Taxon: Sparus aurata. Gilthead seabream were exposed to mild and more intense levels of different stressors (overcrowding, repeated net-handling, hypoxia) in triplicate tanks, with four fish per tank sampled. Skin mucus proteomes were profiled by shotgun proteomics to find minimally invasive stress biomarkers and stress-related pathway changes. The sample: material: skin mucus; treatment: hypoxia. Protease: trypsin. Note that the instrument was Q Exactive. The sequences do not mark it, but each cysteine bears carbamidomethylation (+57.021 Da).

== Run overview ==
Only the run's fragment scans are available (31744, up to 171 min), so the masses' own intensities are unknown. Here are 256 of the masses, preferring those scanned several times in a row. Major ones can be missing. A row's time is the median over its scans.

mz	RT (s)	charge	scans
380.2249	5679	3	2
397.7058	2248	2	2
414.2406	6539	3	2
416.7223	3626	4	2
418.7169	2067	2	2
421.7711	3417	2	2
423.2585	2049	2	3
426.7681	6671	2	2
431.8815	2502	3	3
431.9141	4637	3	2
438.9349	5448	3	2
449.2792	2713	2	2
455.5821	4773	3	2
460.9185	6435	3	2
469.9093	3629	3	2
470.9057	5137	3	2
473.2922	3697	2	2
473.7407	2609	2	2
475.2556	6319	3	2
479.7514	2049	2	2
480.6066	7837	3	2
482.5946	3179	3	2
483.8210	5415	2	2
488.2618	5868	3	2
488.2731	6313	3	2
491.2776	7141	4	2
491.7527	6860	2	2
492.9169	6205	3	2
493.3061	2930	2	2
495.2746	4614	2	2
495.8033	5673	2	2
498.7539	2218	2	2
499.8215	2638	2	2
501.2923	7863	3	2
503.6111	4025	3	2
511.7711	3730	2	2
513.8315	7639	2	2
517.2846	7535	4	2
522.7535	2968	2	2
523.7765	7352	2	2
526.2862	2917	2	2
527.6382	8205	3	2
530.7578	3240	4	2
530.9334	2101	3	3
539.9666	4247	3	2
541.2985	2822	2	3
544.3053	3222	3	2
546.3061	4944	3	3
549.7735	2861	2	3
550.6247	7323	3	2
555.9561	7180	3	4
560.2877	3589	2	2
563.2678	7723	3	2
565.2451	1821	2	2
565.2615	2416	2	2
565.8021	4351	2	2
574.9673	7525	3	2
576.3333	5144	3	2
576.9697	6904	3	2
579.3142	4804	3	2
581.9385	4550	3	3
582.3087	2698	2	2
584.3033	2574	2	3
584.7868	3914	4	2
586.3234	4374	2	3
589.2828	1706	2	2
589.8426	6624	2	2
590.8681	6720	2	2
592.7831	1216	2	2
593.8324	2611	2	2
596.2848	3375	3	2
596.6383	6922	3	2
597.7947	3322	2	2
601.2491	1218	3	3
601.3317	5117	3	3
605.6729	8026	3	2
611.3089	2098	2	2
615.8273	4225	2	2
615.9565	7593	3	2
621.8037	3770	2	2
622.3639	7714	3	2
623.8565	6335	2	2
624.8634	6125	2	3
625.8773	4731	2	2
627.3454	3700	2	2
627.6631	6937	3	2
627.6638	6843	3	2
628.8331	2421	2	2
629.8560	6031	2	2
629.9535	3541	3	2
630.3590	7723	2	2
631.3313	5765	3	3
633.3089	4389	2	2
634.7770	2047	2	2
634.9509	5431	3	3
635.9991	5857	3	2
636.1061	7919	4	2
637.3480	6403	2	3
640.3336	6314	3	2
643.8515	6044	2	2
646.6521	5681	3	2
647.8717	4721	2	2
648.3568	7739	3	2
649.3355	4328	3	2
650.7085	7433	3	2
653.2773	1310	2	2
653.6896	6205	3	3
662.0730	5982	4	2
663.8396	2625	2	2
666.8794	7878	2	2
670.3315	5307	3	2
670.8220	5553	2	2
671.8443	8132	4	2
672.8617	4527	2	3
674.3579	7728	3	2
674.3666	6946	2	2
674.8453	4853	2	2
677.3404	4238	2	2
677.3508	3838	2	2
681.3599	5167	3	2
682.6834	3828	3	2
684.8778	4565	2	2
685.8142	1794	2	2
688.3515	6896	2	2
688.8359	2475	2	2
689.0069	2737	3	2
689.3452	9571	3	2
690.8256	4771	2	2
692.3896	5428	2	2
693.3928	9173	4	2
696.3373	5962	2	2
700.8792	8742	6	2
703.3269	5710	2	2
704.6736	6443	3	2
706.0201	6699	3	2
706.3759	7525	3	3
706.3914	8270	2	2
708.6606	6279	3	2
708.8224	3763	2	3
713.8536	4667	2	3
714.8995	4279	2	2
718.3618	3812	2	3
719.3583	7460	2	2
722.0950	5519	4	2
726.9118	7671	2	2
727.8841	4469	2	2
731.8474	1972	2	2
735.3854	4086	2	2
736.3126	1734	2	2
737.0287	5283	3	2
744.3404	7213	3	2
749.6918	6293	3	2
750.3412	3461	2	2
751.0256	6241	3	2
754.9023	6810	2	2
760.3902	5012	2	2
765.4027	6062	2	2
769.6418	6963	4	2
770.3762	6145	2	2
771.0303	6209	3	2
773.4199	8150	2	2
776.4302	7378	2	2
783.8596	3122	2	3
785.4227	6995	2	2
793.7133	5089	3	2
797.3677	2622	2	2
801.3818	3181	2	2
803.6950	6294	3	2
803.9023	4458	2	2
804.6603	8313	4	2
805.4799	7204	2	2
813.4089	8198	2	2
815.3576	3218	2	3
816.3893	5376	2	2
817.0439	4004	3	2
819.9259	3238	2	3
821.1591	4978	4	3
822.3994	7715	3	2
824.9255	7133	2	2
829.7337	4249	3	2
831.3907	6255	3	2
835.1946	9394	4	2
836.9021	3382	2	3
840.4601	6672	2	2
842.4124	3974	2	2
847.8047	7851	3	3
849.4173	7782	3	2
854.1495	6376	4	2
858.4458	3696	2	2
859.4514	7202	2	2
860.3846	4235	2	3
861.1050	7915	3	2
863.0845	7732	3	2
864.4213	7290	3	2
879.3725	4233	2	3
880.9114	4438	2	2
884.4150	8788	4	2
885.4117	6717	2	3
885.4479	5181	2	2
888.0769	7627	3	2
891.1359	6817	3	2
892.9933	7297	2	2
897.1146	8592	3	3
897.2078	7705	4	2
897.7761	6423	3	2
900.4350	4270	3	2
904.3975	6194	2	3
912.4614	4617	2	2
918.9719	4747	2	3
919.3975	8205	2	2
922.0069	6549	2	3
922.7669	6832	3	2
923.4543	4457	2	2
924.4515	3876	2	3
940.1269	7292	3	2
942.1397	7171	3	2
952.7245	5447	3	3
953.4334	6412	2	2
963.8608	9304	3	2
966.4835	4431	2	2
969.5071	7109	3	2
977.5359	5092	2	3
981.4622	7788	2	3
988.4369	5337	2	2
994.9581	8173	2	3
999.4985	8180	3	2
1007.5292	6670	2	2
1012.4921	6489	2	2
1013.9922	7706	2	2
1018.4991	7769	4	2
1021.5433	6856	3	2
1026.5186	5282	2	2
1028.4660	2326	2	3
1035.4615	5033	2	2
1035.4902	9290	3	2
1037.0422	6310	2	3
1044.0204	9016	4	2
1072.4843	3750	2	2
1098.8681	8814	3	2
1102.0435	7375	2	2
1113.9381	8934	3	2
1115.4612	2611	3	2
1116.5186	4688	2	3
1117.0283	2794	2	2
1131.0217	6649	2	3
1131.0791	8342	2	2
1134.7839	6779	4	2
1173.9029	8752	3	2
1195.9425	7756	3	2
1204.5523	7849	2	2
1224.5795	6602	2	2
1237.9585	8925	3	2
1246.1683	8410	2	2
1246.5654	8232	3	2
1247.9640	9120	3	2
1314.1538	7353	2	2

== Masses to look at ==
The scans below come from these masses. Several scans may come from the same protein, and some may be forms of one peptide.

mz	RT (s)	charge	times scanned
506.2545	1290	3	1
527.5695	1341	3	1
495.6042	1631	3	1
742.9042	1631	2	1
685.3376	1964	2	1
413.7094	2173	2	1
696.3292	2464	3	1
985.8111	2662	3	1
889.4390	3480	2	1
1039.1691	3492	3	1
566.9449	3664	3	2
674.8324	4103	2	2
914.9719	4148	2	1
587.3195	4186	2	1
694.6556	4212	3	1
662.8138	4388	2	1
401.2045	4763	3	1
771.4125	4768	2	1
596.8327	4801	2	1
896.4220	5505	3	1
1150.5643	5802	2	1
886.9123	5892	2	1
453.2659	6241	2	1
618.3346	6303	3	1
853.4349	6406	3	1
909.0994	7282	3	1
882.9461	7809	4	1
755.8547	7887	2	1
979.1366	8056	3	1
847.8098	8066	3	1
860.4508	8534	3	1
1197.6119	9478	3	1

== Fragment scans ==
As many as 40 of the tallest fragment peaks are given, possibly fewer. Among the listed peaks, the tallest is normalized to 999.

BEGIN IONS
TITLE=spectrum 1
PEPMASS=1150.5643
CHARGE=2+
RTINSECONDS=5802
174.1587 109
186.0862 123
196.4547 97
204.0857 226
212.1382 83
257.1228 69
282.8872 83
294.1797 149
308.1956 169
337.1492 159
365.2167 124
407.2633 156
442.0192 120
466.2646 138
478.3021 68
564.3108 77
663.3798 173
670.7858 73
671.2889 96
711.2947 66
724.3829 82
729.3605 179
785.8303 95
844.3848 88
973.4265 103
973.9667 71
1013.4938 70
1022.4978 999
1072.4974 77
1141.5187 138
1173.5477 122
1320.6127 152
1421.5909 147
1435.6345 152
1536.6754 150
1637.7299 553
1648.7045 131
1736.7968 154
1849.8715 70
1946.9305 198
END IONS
Peptide: GQAPPLVTTDFTVEDQGNASPR
Reliability: 99%
From: SEC24 homolog D, COPII coat complex component (SEC24D, A0A671YUA6)
What each peak is: [(186.0862, "b2"), (257.1228, "b3"), (308.1956, "int PPL"), (337.1492, "b4-NH3"), (407.2633, "int PPLV"), (564.3108, "b6"), (663.3798, "b7"), (729.3605, "y7"), (844.3848, "y8"), (973.4265, "y9"), (973.9667, "y18 2+"), (1013.4938, "y19-H2O 2+"), (1022.4978, "y19 2+"), (1072.4974, "y10"), (1173.5477, "y11"), (1320.6127, "y12"), (1435.6345, "y13"), (1536.6754, "y14"), (1637.7299, "y15"), (1736.7968, "y16"), (1849.8715, "y17"), (1946.9305, "y18")]

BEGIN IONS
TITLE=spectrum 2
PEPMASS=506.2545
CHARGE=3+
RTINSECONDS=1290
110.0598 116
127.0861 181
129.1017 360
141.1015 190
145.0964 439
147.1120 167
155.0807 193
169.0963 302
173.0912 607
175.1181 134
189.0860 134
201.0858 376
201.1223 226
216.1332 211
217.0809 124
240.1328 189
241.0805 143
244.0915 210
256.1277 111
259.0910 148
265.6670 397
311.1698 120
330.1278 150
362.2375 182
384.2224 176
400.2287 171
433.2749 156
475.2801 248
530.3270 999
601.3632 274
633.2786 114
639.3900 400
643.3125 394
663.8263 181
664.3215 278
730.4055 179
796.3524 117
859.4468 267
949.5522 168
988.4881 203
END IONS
Peptide: EER(cit)IEELEEALR
Reliability: 40%
From: ELKS/RAB6-interacting/CAST family member 1 (LOC115595301, A0A671VQJ0), if the peptide is right
What each peak is: [(175.1181, "y1"), (241.0805, "b2-H2O"), (256.1277, "b4-H2O 2+"), (259.0910, "b2"), (730.4055, "y6"), (859.4468, "y7"), (988.4881, "y8")]

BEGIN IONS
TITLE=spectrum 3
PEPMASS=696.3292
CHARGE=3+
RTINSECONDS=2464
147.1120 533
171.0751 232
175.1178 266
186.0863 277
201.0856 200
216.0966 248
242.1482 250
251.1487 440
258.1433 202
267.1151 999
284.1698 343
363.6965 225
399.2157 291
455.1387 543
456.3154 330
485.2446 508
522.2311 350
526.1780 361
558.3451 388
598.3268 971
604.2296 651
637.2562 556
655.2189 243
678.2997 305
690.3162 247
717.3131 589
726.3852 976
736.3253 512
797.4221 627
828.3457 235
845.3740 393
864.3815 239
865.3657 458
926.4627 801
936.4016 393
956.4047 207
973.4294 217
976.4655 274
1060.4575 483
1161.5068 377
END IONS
Peptide: NRDVLQAETSQQLCCHK
Reliability: 99%
From: Sorting nexin (SNX6, A0A671YHQ5)
What each peak is: [(147.1120, "y1"), (201.0856, "int AE"), (216.0966, "int SQ"), (242.1482, "int LQ"), (284.1698, "y2"), (363.6965, "b6 2+"), (399.2157, "b7 2+"), (485.2446, "b4"), (598.3268, "b5"), (604.2296, "y4"), (690.3162, "precursor-H2O 3+"), (717.3131, "y5"), (726.3852, "b6"), (736.3253, "y12-H2O 2+"), (797.4221, "b7"), (828.3457, "y6-NH3"), (845.3740, "y6"), (926.4627, "b8"), (956.4047, "y7-NH3"), (973.4294, "y7"), (1060.4575, "y8"), (1161.5068, "y9")]

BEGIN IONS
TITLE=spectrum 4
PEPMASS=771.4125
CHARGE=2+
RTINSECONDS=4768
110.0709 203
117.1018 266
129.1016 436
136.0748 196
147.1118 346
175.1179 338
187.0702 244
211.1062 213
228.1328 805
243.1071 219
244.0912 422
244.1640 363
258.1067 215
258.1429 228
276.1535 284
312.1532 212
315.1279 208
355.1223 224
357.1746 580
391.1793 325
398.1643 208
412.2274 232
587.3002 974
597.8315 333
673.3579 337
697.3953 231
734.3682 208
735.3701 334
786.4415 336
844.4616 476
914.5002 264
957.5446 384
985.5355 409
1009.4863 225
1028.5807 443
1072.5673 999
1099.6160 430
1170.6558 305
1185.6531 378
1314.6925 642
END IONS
Peptide: AGNEAAALFLATHGAK
Reliability: 90%
From: Ankyrin repeat and FYVE domain containing 1 (ANKFY1, A0A671U098)
What each peak is: [(110.0709, "Imm-H"), (129.1016, "y1-H2O"), (147.1118, "y1"), (243.1071, "b3"), (258.1429, "y3-NH3"), (315.1279, "int NEA"), (355.1223, "b4-NH3"), (412.2274, "y4"), (697.3953, "y7"), (844.4616, "y8"), (957.5446, "y9"), (1028.5807, "y10"), (1099.6160, "y11"), (1170.6558, "y12")]
Likely co-fragmented peptide: VQELSAQIQELQR, 2+, precursor 771.42. Ions: y1 175.1179, b2 228.1328, b3 357.1746, y5 673.3579, y6 786.4415, y7 914.5002, y8 985.5355, y9 1072.5673, y10 1185.6531, y11 1314.6925

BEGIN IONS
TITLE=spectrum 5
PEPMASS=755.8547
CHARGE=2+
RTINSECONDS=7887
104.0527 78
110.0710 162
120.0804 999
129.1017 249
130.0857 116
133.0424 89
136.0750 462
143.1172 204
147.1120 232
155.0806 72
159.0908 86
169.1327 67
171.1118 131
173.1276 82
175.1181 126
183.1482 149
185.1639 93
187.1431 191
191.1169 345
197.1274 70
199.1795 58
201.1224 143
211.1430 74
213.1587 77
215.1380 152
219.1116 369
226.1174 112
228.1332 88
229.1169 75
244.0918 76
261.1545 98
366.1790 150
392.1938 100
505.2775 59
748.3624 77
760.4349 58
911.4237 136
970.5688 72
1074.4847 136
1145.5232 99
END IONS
Peptide: AFFAYYNELMNK
Reliability: 99%
From: Si:ch211-175m2.5 (si:ch211-175m2.5, A0A671VQT3)
What each peak is: [(104.0527, "Imm-M"), (120.0804, "Imm-F"), (129.1017, "y1-H2O"), (130.0857, "y1-NH3"), (136.0750, "Imm-Y"), (147.1120, "y1"), (191.1169, "a2"), (219.1116, "b2"), (244.0918, "int NE"), (261.1545, "y2"), (366.1790, "b3"), (392.1938, "y3"), (505.2775, "y4"), (748.3624, "y6"), (911.4237, "y7"), (1074.4847, "y8"), (1145.5232, "y9")]

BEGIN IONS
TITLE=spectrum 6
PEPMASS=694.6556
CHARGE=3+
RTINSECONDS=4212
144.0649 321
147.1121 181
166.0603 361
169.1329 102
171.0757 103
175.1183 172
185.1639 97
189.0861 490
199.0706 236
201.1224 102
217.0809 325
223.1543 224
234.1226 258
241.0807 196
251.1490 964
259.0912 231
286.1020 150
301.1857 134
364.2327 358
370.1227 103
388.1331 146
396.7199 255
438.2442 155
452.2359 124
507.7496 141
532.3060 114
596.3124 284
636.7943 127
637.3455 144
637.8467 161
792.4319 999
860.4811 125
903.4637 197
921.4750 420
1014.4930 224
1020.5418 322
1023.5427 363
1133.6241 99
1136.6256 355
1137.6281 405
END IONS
Peptide: DTSEEEEELVEPVSAHGPK
Reliability: 99%
From: 26S proteasome non-ATPase regulatory subunit 1 (PSMD1, A0A671Z486)
What each peak is: [(147.1121, "y1"), (189.0861, "a2"), (199.0706, "b2-H2O"), (217.0809, "b2"), (241.0807, "int EE-H2O"), (259.0912, "int EE"), (286.1020, "b3-H2O"), (301.1857, "y3"), (370.1227, "int EEE-H2O"), (388.1331, "int EEE"), (396.7199, "y8 2+"), (438.2442, "y4"), (452.2359, "y9-H2O 2+"), (596.3124, "y6"), (792.4319, "y8"), (903.4637, "y9-H2O"), (921.4750, "y9"), (1020.5418, "y10"), (1133.6241, "y11")]

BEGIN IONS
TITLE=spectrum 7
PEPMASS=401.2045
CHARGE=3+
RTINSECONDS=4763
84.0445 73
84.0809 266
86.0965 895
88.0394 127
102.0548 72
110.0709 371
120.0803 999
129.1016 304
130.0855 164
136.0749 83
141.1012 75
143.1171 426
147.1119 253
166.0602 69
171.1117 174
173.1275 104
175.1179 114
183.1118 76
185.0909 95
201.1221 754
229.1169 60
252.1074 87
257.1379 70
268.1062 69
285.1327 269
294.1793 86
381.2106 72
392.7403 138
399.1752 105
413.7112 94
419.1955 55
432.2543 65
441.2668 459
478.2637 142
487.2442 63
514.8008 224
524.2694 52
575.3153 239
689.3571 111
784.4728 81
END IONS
Peptide: DLFHNPPSFK
Reliability: 99%
From: Apoptosis inhibitor 5 (API5, A0A671XXL9)
What each peak is: [(84.0809, "Imm-K-NH3"), (86.0965, "Imm-L/I"), (88.0394, "a1"), (110.0709, "Imm-H"), (120.0803, "Imm-F"), (129.1016, "y1-H2O"), (130.0855, "y1-NH3"), (147.1119, "y1"), (185.0909, "int PS"), (201.1221, "a2"), (229.1169, "b2"), (252.1074, "int HN"), (257.1379, "int FH-CO"), (285.1327, "int FH"), (294.1793, "y2"), (381.2106, "y3"), (399.1752, "int FHN"), (413.7112, "y7 2+"), (478.2637, "y4"), (487.2442, "y8 2+"), (575.3153, "y5"), (689.3571, "y6")]

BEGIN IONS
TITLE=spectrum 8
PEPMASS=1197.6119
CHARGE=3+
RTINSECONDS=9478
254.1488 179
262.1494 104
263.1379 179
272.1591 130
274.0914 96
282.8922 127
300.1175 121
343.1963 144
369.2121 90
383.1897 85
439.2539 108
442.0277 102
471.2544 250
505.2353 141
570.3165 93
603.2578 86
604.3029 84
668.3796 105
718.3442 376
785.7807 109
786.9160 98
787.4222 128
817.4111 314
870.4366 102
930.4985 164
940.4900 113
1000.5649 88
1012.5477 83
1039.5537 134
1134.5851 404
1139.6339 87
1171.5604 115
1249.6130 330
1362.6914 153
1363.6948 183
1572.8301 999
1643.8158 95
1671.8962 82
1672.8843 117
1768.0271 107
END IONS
Peptide: ASLAQPQMLVVSDVSDMFVPLLDGFLVNVNESR
Reliability: 99%
From: SEC24 homolog C, COPII coat complex component (sec24c, A0A671WJJ9)
What each peak is: [(254.1488, "b3-H2O"), (262.1494, "y2"), (272.1591, "b3"), (343.1963, "b4"), (439.2539, "int PLLD"), (471.2544, "b5"), (505.2353, "y4"), (604.3029, "y5"), (668.3796, "int PQMLVV"), (718.3442, "y6"), (786.9160, "y14 2+"), (787.4222, "y14 2+ isotope"), (817.4111, "y7"), (930.4985, "y8"), (940.4900, "b9"), (1039.5537, "b10"), (1134.5851, "y10"), (1249.6130, "y11"), (1362.6914, "y12"), (1363.6948, "y12 isotope"), (1572.8301, "y14"), (1671.8962, "y15")]

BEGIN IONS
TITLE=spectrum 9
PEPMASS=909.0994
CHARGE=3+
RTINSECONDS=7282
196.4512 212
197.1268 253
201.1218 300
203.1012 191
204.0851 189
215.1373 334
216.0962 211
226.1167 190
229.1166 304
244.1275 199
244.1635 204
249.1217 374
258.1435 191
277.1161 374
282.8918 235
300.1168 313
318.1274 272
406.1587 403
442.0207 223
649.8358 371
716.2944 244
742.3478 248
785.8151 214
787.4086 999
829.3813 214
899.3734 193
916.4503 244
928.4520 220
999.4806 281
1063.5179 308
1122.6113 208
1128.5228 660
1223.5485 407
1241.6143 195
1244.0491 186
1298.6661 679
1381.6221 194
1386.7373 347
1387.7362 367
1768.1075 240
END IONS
Peptide: no reliable match

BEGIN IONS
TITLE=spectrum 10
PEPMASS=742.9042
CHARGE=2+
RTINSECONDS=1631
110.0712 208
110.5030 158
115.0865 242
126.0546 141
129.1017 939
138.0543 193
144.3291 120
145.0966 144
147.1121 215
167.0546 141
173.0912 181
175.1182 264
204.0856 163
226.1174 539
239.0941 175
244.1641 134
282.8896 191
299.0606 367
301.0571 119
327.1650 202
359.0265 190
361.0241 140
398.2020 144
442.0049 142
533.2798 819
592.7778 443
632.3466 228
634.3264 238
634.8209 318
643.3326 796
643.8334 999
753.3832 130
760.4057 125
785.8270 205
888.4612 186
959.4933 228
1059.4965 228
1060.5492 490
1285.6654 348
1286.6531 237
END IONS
Peptide: AKPQTAQQVPFNR
Reliability: 98%
From: DNA repair protein XRCC1 (xrcc1, A0A671Y943)
What each peak is: [(175.1182, "y1"), (327.1650, "int PQT"), (398.2020, "int PQTA"), (533.2798, "y4"), (632.3466, "y5"), (634.3264, "y11-H2O 2+"), (634.8209, "y11-NH3 2+"), (643.3326, "y11 2+"), (643.8334, "y11 2+ isotope"), (760.4057, "y6"), (888.4612, "y7"), (959.4933, "y8"), (1060.5492, "y9"), (1285.6654, "y11")]

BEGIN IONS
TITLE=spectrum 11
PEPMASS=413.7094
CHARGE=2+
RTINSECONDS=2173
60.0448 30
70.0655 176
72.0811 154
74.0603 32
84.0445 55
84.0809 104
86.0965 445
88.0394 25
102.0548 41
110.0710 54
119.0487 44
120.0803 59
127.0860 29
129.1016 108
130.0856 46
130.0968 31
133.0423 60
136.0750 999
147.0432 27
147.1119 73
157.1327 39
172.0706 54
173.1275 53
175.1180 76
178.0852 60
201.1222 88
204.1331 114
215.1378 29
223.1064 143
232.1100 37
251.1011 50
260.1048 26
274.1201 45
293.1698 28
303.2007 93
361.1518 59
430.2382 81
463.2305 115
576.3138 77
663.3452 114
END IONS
Peptide: YSICVGK
Reliability: 99%
From: Profilin (LOC115578193, A0A671WUP5)
What each peak is: [(60.0448, "Imm-S"), (72.0811, "Imm-V"), (84.0809, "Imm-K-NH3"), (86.0965, "Imm-L/I"), (129.1016, "y1-H2O"), (130.0856, "y1-NH3"), (133.0423, "Imm-C(cam)"), (136.0750, "Imm-Y"), (147.1119, "y1"), (173.1275, "int SI-CO"), (201.1222, "int SI"), (204.1331, "y2"), (223.1064, "a2"), (232.1100, "int CV-CO"), (251.1011, "b2"), (260.1048, "int CV"), (274.1201, "int IC"), (303.2007, "y3"), (361.1518, "int SIC"), (463.2305, "y4"), (576.3138, "y5"), (663.3452, "y6")]

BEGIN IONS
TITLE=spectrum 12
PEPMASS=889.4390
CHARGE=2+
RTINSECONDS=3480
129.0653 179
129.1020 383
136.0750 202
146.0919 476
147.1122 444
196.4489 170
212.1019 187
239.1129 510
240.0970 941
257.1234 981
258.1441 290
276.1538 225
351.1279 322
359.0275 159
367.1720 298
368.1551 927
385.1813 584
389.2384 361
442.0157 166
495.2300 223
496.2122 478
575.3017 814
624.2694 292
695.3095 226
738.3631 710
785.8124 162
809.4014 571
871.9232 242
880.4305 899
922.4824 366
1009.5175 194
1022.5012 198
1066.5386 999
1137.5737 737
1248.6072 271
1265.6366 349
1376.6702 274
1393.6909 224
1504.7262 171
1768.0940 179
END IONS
Peptide: QQQTDMETNITVIEK
Reliability: 90%
From: Ig-like domain-containing protein (A0A671TL08)
What each peak is: [(129.1020, "y1-H2O"), (147.1122, "y1"), (239.1129, "b2-H2O"), (240.0970, "b2-NH3"), (257.1234, "b2"), (258.1441, "y2-H2O"), (276.1538, "y2"), (367.1720, "b3-H2O"), (368.1551, "b3-NH3"), (385.1813, "b3"), (389.2384, "y3"), (880.4305, "precursor-H2O 2+"), (1393.6909, "y12"), (1504.7262, "y13-NH3")]

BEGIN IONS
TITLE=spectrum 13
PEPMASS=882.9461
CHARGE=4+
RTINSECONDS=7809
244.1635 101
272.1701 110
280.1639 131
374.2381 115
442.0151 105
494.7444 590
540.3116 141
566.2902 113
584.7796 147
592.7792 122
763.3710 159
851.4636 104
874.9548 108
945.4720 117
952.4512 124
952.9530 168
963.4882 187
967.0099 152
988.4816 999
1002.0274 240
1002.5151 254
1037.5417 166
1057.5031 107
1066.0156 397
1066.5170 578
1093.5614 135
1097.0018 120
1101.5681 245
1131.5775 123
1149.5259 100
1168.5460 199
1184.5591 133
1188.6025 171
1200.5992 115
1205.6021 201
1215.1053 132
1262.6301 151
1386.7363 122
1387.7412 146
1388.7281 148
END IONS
Peptide: LPLHGETQSPASLQCFHVQPLSLPQCTQGLGK
Reliability: 90%
From: Coiled-coil domain-containing protein 22 (CCDC22, A0A671VUI1)
What each peak is: [(374.2381, "y4"), (494.7444, "y9 2+"), (566.2902, "b11 2+"), (763.3710, "y7"), (945.4720, "b9-H2O"), (952.4512, "b17 2+"), (952.9530, "b17 2+ isotope"), (963.4882, "b9"), (988.4816, "y9"), (1057.5031, "b19-NH3 2+"), (1066.0156, "b19 2+"), (1066.5170, "b19 2+ isotope"), (1101.5681, "y10"), (1131.5775, "b11"), (1188.6025, "y11"), (1200.5992, "b12-H2O"), (1205.6021, "b22-H2O 2+"), (1262.6301, "b23-NH3 2+")]

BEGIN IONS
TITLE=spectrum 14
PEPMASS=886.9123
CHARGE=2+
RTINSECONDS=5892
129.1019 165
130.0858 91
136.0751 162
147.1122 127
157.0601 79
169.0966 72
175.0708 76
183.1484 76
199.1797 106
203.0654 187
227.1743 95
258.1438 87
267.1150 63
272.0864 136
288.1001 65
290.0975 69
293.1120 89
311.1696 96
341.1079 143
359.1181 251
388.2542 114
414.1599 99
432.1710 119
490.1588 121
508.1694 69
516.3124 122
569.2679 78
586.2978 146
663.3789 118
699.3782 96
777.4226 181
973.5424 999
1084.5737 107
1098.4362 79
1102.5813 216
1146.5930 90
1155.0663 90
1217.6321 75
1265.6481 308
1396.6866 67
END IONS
Peptide: SDSSMYEPVNFQLQK
Reliability: 99%
From: a variant or close relative of NACHT, LRR and PYD domains-containing protein 5-like (LOC115590254, A0A671TP04)
What each peak is: [(129.1019, "y1-H2O"), (130.0858, "y1-NH3"), (136.0751, "Imm-Y"), (147.1122, "y1"), (175.0708, "a2"), (203.0654, "b2"), (258.1438, "y2-NH3"), (272.0864, "b3-H2O"), (290.0975, "b3"), (293.1120, "int YE"), (311.1696, "int PVN"), (359.1181, "b4-H2O"), (388.2542, "y3"), (490.1588, "b5-H2O"), (508.1694, "b5"), (516.3124, "y4"), (586.2978, "int PVNFQ"), (663.3789, "y5"), (699.3782, "int PVNFQL"), (777.4226, "y6"), (973.5424, "y8"), (1084.5737, "y9-H2O"), (1102.5813, "y9"), (1265.6481, "y10"), (1396.6866, "y11")]

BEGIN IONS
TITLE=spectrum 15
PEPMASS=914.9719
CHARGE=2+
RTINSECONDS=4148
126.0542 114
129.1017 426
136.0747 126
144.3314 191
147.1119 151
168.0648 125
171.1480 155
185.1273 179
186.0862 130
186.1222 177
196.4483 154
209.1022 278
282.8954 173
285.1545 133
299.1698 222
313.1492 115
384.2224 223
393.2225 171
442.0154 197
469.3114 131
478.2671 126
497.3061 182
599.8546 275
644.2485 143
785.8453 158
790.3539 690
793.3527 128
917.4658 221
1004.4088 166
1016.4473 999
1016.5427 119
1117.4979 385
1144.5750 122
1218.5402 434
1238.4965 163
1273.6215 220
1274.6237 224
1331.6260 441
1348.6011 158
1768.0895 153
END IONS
Peptide: VVQGLLTTPEPSQDTDK picked at isotope +1
Reliability: 90%
From: NACHT, LRR and PYD domains-containing protein 5-like (LOC115590254, A0A671TP04)
What each peak is: [(129.1017, "y1-H2O"), (147.1119, "y1"), (171.1480, "a2"), (186.0862, "int QG"), (285.1545, "int VQG"), (299.1698, "int QGL"), (313.1492, "int PSQ"), (384.2224, "b4"), (469.3114, "a5"), (497.3061, "b5"), (644.2485, "int PSQDTD"), (790.3539, "y7"), (1016.4473, "y9"), (1117.4979, "y10"), (1218.5402, "y11"), (1331.6260, "y12")]

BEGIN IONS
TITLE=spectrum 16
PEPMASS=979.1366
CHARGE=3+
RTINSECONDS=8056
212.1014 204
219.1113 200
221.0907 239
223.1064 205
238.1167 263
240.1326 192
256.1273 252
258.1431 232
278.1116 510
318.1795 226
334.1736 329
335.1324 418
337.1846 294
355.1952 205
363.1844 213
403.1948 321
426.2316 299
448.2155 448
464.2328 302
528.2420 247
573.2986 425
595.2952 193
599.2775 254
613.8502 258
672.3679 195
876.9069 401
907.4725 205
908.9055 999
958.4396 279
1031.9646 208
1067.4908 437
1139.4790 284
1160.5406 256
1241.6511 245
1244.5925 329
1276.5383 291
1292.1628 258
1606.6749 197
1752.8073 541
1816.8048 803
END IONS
Peptide: IGYNPASVAFVPISGWHGDNM(ox)LETSEK
Reliability: 90%
From: Elongation factor 1-alpha (LOC115578802, A0A671YVJ2)
What each peak is: [(212.1014, "int NP"), (219.1113, "int AF"), (221.0907, "int GY"), (238.1167, "int PAS-H2O"), (256.1273, "int PAS"), (258.1431, "y2-H2O"), (278.1116, "int YN"), (318.1795, "int VAF"), (334.1736, "b3"), (335.1324, "int GYN"), (355.1952, "int PASV"), (363.1844, "y3"), (426.2316, "int PASVA"), (448.2155, "b4"), (464.2328, "y4"), (528.2420, "b5-NH3"), (573.2986, "int PASVAF"), (599.2775, "b6-NH3"), (876.9069, "y16-CH4SO 2+"), (908.9055, "y16 2+"), (958.4396, "y17 2+"), (1031.9646, "y18 2+"), (1067.4908, "y19 2+"), (1139.4790, "y10"), (1160.5406, "y21 2+"), (1244.5925, "y23 2+"), (1276.5383, "y11"), (1606.6749, "y14"), (1752.8073, "y16-CH4SO"), (1816.8048, "y16")]

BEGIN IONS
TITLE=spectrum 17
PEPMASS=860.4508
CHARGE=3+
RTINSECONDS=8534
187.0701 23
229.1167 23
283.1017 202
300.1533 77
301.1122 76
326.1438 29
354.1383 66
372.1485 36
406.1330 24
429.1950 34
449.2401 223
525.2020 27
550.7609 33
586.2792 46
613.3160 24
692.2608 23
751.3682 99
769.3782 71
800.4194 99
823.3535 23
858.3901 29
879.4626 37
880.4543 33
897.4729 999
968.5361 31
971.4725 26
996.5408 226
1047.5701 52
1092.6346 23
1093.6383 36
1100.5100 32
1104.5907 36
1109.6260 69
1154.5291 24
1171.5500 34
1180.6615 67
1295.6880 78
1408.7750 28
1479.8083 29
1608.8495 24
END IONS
Peptide: EGNANGTTLLEALDAIVPPSRPTDK
Reliability: 99%
From: Elongation factor 1-alpha (LOC115578802, A0A671YVJ2)
What each peak is: [(187.0701, "b2"), (229.1167, "int LD"), (283.1017, "b3-H2O"), (300.1533, "int ALD"), (301.1122, "b3"), (354.1383, "b4-H2O"), (372.1485, "b4"), (429.1950, "int EALD"), (449.2401, "y8 2+"), (525.2020, "b6-H2O"), (800.4194, "y7"), (858.3901, "b9"), (879.4626, "y8-H2O"), (880.4543, "y8-NH3"), (897.4729, "y8"), (968.5361, "y18 2+"), (971.4725, "b10"), (996.5408, "y9"), (1047.5701, "y20 2+"), (1100.5100, "b11"), (1104.5907, "y21 2+"), (1109.6260, "y10"), (1154.5291, "b12-NH3"), (1171.5500, "b12"), (1180.6615, "y11"), (1295.6880, "y12"), (1408.7750, "y13"), (1479.8083, "y14"), (1608.8495, "y15")]

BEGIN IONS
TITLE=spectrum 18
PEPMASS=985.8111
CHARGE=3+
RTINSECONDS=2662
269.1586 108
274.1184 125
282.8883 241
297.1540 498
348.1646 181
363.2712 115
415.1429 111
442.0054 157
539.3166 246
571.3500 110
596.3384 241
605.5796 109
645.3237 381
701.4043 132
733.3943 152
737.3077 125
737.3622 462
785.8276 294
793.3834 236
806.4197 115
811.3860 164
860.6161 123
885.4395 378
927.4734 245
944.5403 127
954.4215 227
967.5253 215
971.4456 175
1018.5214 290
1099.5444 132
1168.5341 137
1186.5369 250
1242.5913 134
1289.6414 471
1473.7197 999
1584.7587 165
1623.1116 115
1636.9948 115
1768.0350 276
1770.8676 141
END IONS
Peptide: FGGGGPPSTAAASQPAQPSPSSPTSHGPPPTK
Reliability: 90%
From: UBX domain protein 1 (ubxn1, A0A671WJR7)
What each peak is: [(297.1540, "int QPA"), (539.3166, "y5"), (596.3384, "y6"), (645.3237, "y13 2+"), (733.3943, "y7"), (737.3622, "y15 2+"), (885.4395, "y18 2+"), (971.4456, "b12"), (1018.5214, "y10"), (1099.5444, "y23 2+"), (1168.5341, "b14-H2O"), (1186.5369, "b14"), (1289.6414, "y13"), (1473.7197, "y15"), (1584.7587, "y16-NH3")]

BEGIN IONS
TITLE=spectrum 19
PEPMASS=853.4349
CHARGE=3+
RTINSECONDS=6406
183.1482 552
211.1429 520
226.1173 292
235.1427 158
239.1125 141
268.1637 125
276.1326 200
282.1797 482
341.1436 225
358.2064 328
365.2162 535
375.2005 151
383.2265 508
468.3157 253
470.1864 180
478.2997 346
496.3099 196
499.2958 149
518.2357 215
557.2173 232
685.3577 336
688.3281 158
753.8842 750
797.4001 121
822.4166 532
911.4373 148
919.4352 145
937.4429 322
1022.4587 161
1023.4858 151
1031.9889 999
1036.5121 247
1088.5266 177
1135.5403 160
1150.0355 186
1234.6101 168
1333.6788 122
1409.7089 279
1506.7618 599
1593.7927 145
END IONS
Peptide: PLATLPQDESPPYLVDHGEGGPIR
Reliability: 99%
From: SEC24 homolog C, COPII coat complex component (sec24c, A0A671WJJ9)
What each peak is: [(183.1482, "a2"), (211.1429, "b2"), (226.1173, "int PQ"), (268.1637, "int GPI"), (282.1797, "b3"), (341.1436, "int PQD"), (365.2162, "b4-H2O"), (383.2265, "b4"), (468.3157, "a5"), (470.1864, "int PQDE"), (478.2997, "b5-H2O"), (496.3099, "b5"), (499.2958, "y5"), (557.2173, "int PQDES"), (685.3577, "y7"), (753.8842, "y14 2+"), (797.4001, "y15 2+"), (822.4166, "y8"), (919.4352, "y17 2+"), (937.4429, "y9"), (1031.9889, "y19 2+"), (1036.5121, "y10"), (1088.5266, "y20 2+"), (1506.7618, "y14"), (1593.7927, "y15")]

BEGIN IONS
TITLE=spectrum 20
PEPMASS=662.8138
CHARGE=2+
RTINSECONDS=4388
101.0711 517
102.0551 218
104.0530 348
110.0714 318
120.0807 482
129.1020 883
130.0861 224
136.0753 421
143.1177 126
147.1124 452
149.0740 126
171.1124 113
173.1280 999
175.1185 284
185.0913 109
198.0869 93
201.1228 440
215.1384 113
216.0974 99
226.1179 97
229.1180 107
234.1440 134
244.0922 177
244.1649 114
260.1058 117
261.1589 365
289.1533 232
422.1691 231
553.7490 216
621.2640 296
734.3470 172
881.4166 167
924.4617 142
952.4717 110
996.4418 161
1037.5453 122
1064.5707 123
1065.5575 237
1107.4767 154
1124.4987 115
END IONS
Peptide: TVQDFLAQCDK
Reliability: 99%
From: BAG family molecular chaperone regulator 1 (BAG1, A0A671V950)
What each peak is: [(101.0711, "Imm-Q"), (120.0807, "Imm-F"), (129.1020, "y1-H2O"), (130.0861, "y1-NH3"), (147.1124, "y1"), (173.1280, "a2"), (201.1228, "b2"), (216.0974, "int QD-CO"), (244.0922, "int QD"), (261.1589, "int FL"), (422.1691, "y3"), (553.7490, "y9-H2O 2+"), (621.2640, "y5"), (734.3470, "y6"), (881.4166, "y7"), (996.4418, "y8"), (1107.4767, "y9-NH3"), (1124.4987, "y9")]

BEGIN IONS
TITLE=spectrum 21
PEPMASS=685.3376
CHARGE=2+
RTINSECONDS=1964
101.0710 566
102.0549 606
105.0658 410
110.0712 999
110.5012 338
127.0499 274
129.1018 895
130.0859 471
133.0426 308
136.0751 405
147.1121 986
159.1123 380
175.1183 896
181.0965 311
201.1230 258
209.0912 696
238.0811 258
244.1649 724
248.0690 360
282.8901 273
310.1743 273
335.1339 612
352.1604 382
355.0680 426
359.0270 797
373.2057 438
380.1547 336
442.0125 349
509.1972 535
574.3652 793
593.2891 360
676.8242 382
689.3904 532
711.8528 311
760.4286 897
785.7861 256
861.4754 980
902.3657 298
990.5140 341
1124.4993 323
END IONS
Peptide: (pyro)-QPGNETADSALRK
Reliability: 99%
From: Prefoldin subunit 3 (VBP1, A0A671VWW1)
What each peak is: [(101.0710, "Imm-Q"), (102.0549, "Imm-E"), (129.1018, "y1-H2O"), (130.0859, "y1-NH3"), (147.1121, "y1"), (181.0965, "a2"), (209.0912, "b2"), (352.1604, "a4"), (380.1547, "b4"), (509.1972, "b5"), (574.3652, "y5"), (676.8242, "precursor-NH3 2+"), (689.3904, "y6"), (760.4286, "y7"), (861.4754, "y8"), (990.5140, "y9")]

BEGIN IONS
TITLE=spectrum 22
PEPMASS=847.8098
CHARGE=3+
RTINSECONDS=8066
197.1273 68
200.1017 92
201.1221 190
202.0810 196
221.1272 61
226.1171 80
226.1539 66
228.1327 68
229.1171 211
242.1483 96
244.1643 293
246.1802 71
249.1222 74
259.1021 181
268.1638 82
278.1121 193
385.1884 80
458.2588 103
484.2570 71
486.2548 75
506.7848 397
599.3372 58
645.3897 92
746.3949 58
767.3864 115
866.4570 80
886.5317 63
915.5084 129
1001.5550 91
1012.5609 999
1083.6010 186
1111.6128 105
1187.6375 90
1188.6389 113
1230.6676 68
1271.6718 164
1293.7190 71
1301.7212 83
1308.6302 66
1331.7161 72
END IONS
Peptide: VETGVLKPGMVVTFAPPQLTTEVK
Reliability: 90%
From: Elongation factor 1-alpha (LOC115578802, A0A671YVJ2)
What each peak is: [(201.1221, "a2"), (221.1272, "int TF-CO"), (226.1171, "int PQ"), (226.1539, "int KP"), (229.1171, "b2"), (242.1483, "int QL"), (246.1802, "y2"), (249.1222, "int TF"), (385.1884, "int PGMV"), (458.2588, "y8 2+"), (484.2570, "int PGMVV"), (486.2548, "b5"), (599.3372, "b6"), (915.5084, "y8"), (1083.6010, "y10"), (1111.6128, "b11"), (1230.6676, "y11"), (1293.7190, "b13-H2O"), (1331.7161, "y12")]

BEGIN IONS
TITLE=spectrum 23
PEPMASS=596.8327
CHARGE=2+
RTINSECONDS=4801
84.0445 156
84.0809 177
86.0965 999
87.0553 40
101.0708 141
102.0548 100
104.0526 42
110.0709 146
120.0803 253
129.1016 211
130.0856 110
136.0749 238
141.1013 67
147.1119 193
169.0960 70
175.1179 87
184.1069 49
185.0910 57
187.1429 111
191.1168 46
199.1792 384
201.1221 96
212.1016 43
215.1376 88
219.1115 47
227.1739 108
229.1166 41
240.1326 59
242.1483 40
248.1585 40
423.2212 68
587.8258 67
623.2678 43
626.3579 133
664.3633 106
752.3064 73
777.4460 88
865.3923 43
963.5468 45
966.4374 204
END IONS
Peptide: QTSVILQFEK
Reliability: 99%
From: DNA repair protein XRCC1 (xrcc1, A0A671Y943)
What each peak is: [(84.0445, "Imm-E-H2O"), (84.0809, "Imm-K-NH3"), (86.0965, "Imm-L/I"), (101.0708, "a1"), (102.0548, "Imm-E"), (120.0803, "Imm-F"), (129.1016, "y1-H2O"), (130.0856, "y1-NH3"), (147.1119, "y1"), (199.1792, "int IL-CO"), (212.1016, "b2-H2O"), (227.1739, "int IL"), (242.1483, "int LQ"), (423.2212, "y3"), (587.8258, "precursor-H2O 2+"), (664.3633, "y5"), (777.4460, "y6"), (963.5468, "y8")]

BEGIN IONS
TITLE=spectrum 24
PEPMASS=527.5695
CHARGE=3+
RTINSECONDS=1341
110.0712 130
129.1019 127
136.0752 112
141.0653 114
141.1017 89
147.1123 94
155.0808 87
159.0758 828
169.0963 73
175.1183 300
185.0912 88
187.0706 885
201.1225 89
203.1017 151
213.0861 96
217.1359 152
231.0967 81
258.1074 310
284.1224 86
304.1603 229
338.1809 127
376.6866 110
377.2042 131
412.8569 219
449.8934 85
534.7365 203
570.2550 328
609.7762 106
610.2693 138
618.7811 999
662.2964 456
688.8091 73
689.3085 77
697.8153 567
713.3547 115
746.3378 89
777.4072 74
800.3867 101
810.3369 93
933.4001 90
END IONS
Peptide: DAASPAGSGDRYEER
Reliability: 99%
From: Ig-like domain-containing protein (LOC115579705, A0A671WV35)
What each peak is: [(136.0752, "Imm-Y"), (141.1017, "int PA-CO"), (159.0758, "a2"), (169.0963, "int PA"), (175.1183, "y1"), (185.0912, "int SP"), (187.0706, "b2"), (258.1074, "b3"), (304.1603, "y2"), (376.6866, "y5 2+"), (534.7365, "y9 2+"), (570.2550, "b7"), (609.7762, "y11-H2O 2+"), (610.2693, "y11-NH3 2+"), (618.7811, "y11 2+"), (662.2964, "y12 2+"), (688.8091, "y13-H2O 2+"), (689.3085, "y13-NH3 2+"), (697.8153, "y13 2+")]

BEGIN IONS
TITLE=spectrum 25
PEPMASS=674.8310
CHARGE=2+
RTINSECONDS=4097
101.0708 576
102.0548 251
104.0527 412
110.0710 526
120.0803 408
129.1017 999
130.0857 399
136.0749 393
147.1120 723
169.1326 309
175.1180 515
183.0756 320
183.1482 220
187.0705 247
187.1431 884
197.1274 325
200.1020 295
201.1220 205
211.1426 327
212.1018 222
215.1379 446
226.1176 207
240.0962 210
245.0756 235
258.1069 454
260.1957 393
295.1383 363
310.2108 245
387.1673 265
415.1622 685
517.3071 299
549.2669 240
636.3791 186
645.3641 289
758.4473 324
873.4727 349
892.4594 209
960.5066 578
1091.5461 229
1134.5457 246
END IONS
Peptide: EGAMSDLQTQLR
Reliability: 99%
From: ELKS/RAB6-interacting/CAST family member 1 (LOC115595301, A0A671VQJ0)
What each peak is: [(101.0708, "Imm-Q"), (102.0548, "a1"), (104.0527, "Imm-M"), (175.1180, "y1"), (187.0705, "b2"), (240.0962, "b3-H2O"), (258.1069, "b3"), (517.3071, "y4"), (645.3641, "y5"), (758.4473, "y6"), (873.4727, "y7"), (960.5066, "y8"), (1091.5461, "y9")]

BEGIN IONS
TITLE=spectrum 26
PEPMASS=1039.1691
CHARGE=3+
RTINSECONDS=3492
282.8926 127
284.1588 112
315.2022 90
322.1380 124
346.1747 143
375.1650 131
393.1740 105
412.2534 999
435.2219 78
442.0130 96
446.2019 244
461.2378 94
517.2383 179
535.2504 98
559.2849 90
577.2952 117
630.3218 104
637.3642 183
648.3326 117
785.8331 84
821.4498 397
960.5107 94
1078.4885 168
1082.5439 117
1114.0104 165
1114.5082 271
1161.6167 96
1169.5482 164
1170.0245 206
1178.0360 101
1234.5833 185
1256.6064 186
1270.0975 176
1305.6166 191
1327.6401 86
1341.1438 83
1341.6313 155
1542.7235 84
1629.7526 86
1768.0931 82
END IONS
Peptide: LSYAAAALQAGGSSHTSSQASSSSSPSPQPPAK
Reliability: 99%
From: DNA repair protein XRCC1 (xrcc1, A0A671Y943)
What each peak is: [(315.2022, "y3"), (322.1380, "int SYA"), (346.1747, "b3-H2O"), (393.1740, "int SYAA"), (412.2534, "y4"), (435.2219, "b4"), (559.2849, "b6-H2O"), (577.2952, "b6"), (630.3218, "b7-H2O"), (637.3642, "y6"), (648.3326, "b7"), (821.4498, "y8"), (960.5107, "b10"), (1078.4885, "y23 2+"), (1082.5439, "y11"), (1114.0104, "y24 2+"), (1114.5082, "y24 2+ isotope"), (1178.0360, "y25 2+"), (1234.5833, "y26 2+"), (1256.6064, "y13"), (1270.0975, "y27 2+"), (1305.6166, "y28 2+"), (1327.6401, "y14"), (1341.1438, "y29 2+"), (1542.7235, "y16"), (1629.7526, "y17")]

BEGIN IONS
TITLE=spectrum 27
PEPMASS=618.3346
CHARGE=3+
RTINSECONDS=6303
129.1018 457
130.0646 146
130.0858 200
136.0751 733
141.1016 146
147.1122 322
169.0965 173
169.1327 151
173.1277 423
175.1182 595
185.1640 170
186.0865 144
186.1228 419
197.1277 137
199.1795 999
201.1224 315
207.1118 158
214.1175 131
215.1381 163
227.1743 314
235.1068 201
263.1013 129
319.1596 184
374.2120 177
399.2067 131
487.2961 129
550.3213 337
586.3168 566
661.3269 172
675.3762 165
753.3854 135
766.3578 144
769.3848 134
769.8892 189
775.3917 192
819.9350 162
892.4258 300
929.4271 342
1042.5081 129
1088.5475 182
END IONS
Peptide: no confident match

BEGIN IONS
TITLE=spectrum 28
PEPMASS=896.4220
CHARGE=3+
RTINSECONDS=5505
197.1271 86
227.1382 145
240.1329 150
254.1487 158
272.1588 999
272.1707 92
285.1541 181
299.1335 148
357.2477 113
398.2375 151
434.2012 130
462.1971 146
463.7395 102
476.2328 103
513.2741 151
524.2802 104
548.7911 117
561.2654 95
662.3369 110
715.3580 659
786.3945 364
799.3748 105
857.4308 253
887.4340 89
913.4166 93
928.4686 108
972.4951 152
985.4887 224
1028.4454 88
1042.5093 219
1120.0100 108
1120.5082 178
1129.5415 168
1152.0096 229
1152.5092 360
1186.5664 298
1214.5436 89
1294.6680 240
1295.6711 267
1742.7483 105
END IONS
Peptide: TGLIPSNYVAEQAESVDNPM(ox)HEAAK
Reliability: 90%
From: Osteoclast-stimulating factor 1 (OSTF1, A0A671UW34)
What each peak is: [(254.1487, "b3-H2O"), (272.1588, "b3"), (299.1335, "int PSN"), (462.1971, "int PSNY"), (561.2654, "int PSNYV"), (799.3748, "y7"), (913.4166, "y8"), (928.4686, "b9-NH3"), (1028.4454, "y9"), (1120.0100, "y21-CH4SO 2+"), (1120.5082, "y21-CH4SO 2+ isotope"), (1152.0096, "y21 2+"), (1152.5092, "y21 2+ isotope"), (1214.5436, "y11"), (1742.7483, "y16")]

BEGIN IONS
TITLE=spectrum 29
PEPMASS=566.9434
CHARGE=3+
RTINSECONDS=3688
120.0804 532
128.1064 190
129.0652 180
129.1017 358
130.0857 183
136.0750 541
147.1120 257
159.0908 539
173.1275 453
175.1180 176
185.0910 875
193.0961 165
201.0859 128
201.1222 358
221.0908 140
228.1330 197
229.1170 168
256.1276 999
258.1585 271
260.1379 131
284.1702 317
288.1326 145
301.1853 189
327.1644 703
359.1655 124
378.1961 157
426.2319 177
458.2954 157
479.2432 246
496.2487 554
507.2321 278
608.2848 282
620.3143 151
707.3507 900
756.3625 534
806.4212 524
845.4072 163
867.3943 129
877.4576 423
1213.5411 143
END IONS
Peptide: VTWVEAEQPYPDHK
Reliability: 99%
From: NACHT, LRR and PYD domains-containing protein 5-like (LOC115590254, A0A671TP04)
What each peak is: [(129.1017, "y1-H2O"), (130.0857, "y1-NH3"), (136.0750, "Imm-Y"), (147.1120, "y1"), (159.0908, "Imm-W"), (173.1275, "a2"), (201.1222, "b2"), (284.1702, "y2"), (496.2487, "y4"), (507.2321, "y8 2+"), (756.3625, "y6"), (867.3943, "y7-NH3"), (1213.5411, "y10")]

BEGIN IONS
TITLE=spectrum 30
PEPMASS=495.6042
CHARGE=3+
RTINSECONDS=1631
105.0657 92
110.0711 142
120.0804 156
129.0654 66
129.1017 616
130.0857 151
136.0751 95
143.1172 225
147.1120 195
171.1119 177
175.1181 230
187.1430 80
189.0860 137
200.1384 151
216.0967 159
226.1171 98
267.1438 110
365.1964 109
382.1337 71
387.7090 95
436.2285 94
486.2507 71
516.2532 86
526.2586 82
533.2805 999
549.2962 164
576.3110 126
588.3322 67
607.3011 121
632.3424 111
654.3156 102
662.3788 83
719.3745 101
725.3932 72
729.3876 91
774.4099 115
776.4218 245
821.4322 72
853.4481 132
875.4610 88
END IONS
Same neutral mass as scan 10, in a different charge state and at about the same time. Shared peaks include scan 10's y1, y4 and y5.
Peptide: AKPQTAQQVPFNR
Reliability: 99%
From: DNA repair protein XRCC1 (xrcc1, A0A671Y943)
What each peak is: [(120.0804, "Imm-F"), (175.1181, "y1"), (200.1384, "b2"), (267.1438, "y4 2+"), (436.2285, "y3"), (516.2532, "y4-NH3"), (526.2586, "int PQTAQ"), (533.2805, "y4"), (632.3424, "y5"), (654.3156, "int PQTAQQ"), (725.3932, "b7"), (853.4481, "b8")]

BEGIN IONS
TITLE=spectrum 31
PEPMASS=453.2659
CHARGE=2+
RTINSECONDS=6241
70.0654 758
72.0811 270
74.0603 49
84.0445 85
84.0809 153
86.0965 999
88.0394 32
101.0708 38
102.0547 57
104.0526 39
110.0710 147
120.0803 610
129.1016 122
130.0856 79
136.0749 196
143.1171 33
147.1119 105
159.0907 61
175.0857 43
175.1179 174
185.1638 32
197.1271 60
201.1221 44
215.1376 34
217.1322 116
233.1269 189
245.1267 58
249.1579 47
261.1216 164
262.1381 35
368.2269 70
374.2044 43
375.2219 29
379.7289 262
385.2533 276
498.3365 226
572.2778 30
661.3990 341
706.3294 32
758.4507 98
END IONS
Peptide: FPYLPLR
Reliability: 99%
From: NACHT, LRR and PYD domains-containing protein 5-like (LOC115590254, A0A671TP04)
What each peak is: [(70.0654, "Imm-P"), (86.0965, "Imm-L/I"), (120.0803, "Imm-F"), (136.0749, "Imm-Y"), (175.1179, "y1"), (217.1322, "a2"), (233.1269, "int PY-CO"), (245.1267, "b2"), (261.1216, "int PY"), (368.2269, "y3-NH3"), (374.2044, "int PYL"), (379.7289, "y6 2+"), (385.2533, "y3"), (498.3365, "y4"), (661.3990, "y5"), (758.4507, "y6")]

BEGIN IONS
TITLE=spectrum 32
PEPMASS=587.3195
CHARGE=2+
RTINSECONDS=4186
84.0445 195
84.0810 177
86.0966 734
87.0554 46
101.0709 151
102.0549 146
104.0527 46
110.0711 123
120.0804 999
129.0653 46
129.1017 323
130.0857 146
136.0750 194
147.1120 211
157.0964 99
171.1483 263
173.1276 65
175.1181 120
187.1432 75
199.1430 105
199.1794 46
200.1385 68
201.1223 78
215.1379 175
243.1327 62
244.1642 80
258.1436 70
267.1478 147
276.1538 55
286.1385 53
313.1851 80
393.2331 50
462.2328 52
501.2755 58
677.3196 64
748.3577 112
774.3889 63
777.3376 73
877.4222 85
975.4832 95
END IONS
Peptide: VVNLASQWEK
Reliability: 99%
From: Coiled-coil domain-containing protein 22 (CCDC22, A0A671VUI1)
What each peak is: [(84.0445, "Imm-E-H2O"), (84.0810, "Imm-K-NH3"), (86.0966, "Imm-L/I"), (87.0554, "Imm-N"), (101.0709, "Imm-Q"), (102.0549, "Imm-E"), (129.1017, "y1-H2O"), (130.0857, "y1-NH3"), (147.1120, "y1"), (171.1483, "a2"), (199.1430, "b2"), (258.1436, "y2-H2O"), (276.1538, "y2"), (313.1851, "b3"), (462.2328, "y3"), (677.3196, "y5"), (748.3577, "y6"), (975.4832, "y8")]

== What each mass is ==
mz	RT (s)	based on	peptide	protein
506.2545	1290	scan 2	EER(cit)IEELEEALR (only a guess)	ELKS/RAB6-interacting/CAST family member 1 (A0A671VQJ0), if the peptide is right
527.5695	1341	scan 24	DAASPAGSGDRYEER	Ig-like domain-containing protein (A0A671WV35)
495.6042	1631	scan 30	AKPQTAQQVPFNR	xrcc1
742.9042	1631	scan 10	AKPQTAQQVPFNR	xrcc1
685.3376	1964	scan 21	(pyro)-QPGNETADSALRK	VBP1
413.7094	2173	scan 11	YSICVGK	Profilin (A0A671WUP5)
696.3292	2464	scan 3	NRDVLQAETSQQLCCHK	SNX6
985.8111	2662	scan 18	FGGGGPPSTAAASQPAQPSPSSPTSHGPPPTK	ubxn1
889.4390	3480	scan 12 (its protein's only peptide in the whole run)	QQQTDMETNITVIEK	Ig-like domain-containing protein (A0A671TL08) (rests on one peptide)
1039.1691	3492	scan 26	LSYAAAALQAGGSSHTSSQASSSSSPSPQPPAK	xrcc1
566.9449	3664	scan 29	VTWVEAEQPYPDHK	NACHT, LRR and PYD domains-containing protein 5-like (A0A671TP04)
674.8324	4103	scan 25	EGAMSDLQTQLR	ELKS/RAB6-interacting/CAST family member 1 (A0A671VQJ0)
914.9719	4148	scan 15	VVQGLLTTPEPSQDTDK picked at isotope +1	NACHT, LRR and PYD domains-containing protein 5-like (A0A671TP04)
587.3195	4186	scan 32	VVNLASQWEK	CCDC22
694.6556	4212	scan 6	DTSEEEEELVEPVSAHGPK	PSMD1
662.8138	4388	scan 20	TVQDFLAQCDK	BAG1
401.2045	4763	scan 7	DLFHNPPSFK	API5
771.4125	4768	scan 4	AGNEAAALFLATHGAK	ANKFY1
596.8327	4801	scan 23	QTSVILQFEK	xrcc1
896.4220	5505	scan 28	TGLIPSNYVAEQAESVDNPM(ox)HEAAK	OSTF1
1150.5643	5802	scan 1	GQAPPLVTTDFTVEDQGNASPR	SEC24D
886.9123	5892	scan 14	SDSSMYEPVNFQLQK	a variant or close relative of NACHT, LRR and PYD domains-containing protein 5-like (A0A671TP04)
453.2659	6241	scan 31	FPYLPLR	NACHT, LRR and PYD domains-containing protein 5-like (A0A671TP04)
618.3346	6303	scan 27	unknown	-
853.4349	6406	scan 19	PLATLPQDESPPYLVDHGEGGPIR	sec24c
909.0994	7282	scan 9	unknown	-
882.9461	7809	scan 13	LPLHGETQSPASLQCFHVQPLSLPQCTQGLGK	CCDC22
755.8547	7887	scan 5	AFFAYYNELMNK	si:ch211-175m2.5
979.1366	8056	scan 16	IGYNPASVAFVPISGWHGDNM(ox)LETSEK	Elongation factor 1-alpha (A0A671YVJ2)
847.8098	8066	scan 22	VETGVLKPGMVVTFAPPQLTTEVK	Elongation factor 1-alpha (A0A671YVJ2)
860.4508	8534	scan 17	EGNANGTTLLEALDAIVPPSRPTDK	Elongation factor 1-alpha (A0A671YVJ2)
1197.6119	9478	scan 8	ASLAQPQMLVVSDVSDMFVPLLDGFLVNVNESR	sec24c

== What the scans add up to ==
- Scans 8 and 19: 2 peptides of SEC24 homolog C, COPII coat complex component (sec24c, A0A671WJJ9). These scans cover residues 564-587 and 726-758 of its 1278 residues.
- Scans 10, 23, 26 and 30: 3 peptides of DNA repair protein XRCC1 (xrcc1, A0A671Y943). These scans cover residues 42-51, 212-244 and 321-333 of its 628 residues.
- Scans 13 and 32: 2 peptides of Coiled-coil domain-containing protein 22 (CCDC22, A0A671VUI1). These scans cover residues 149-180 and 425-434 of its 638 residues.
- Scans 14, 15, 29 and 31: 4 peptides of NACHT, LRR and PYD domains-containing protein 5-like (LOC115590254, A0A671TP04) or of its close relatives.
- Scans 16, 17 and 22: 3 peptides of Elongation factor 1-alpha (LOC115578802, A0A671YVJ2). These scans cover residues 181-207, 220-244 and 267-290 of its 462 residues.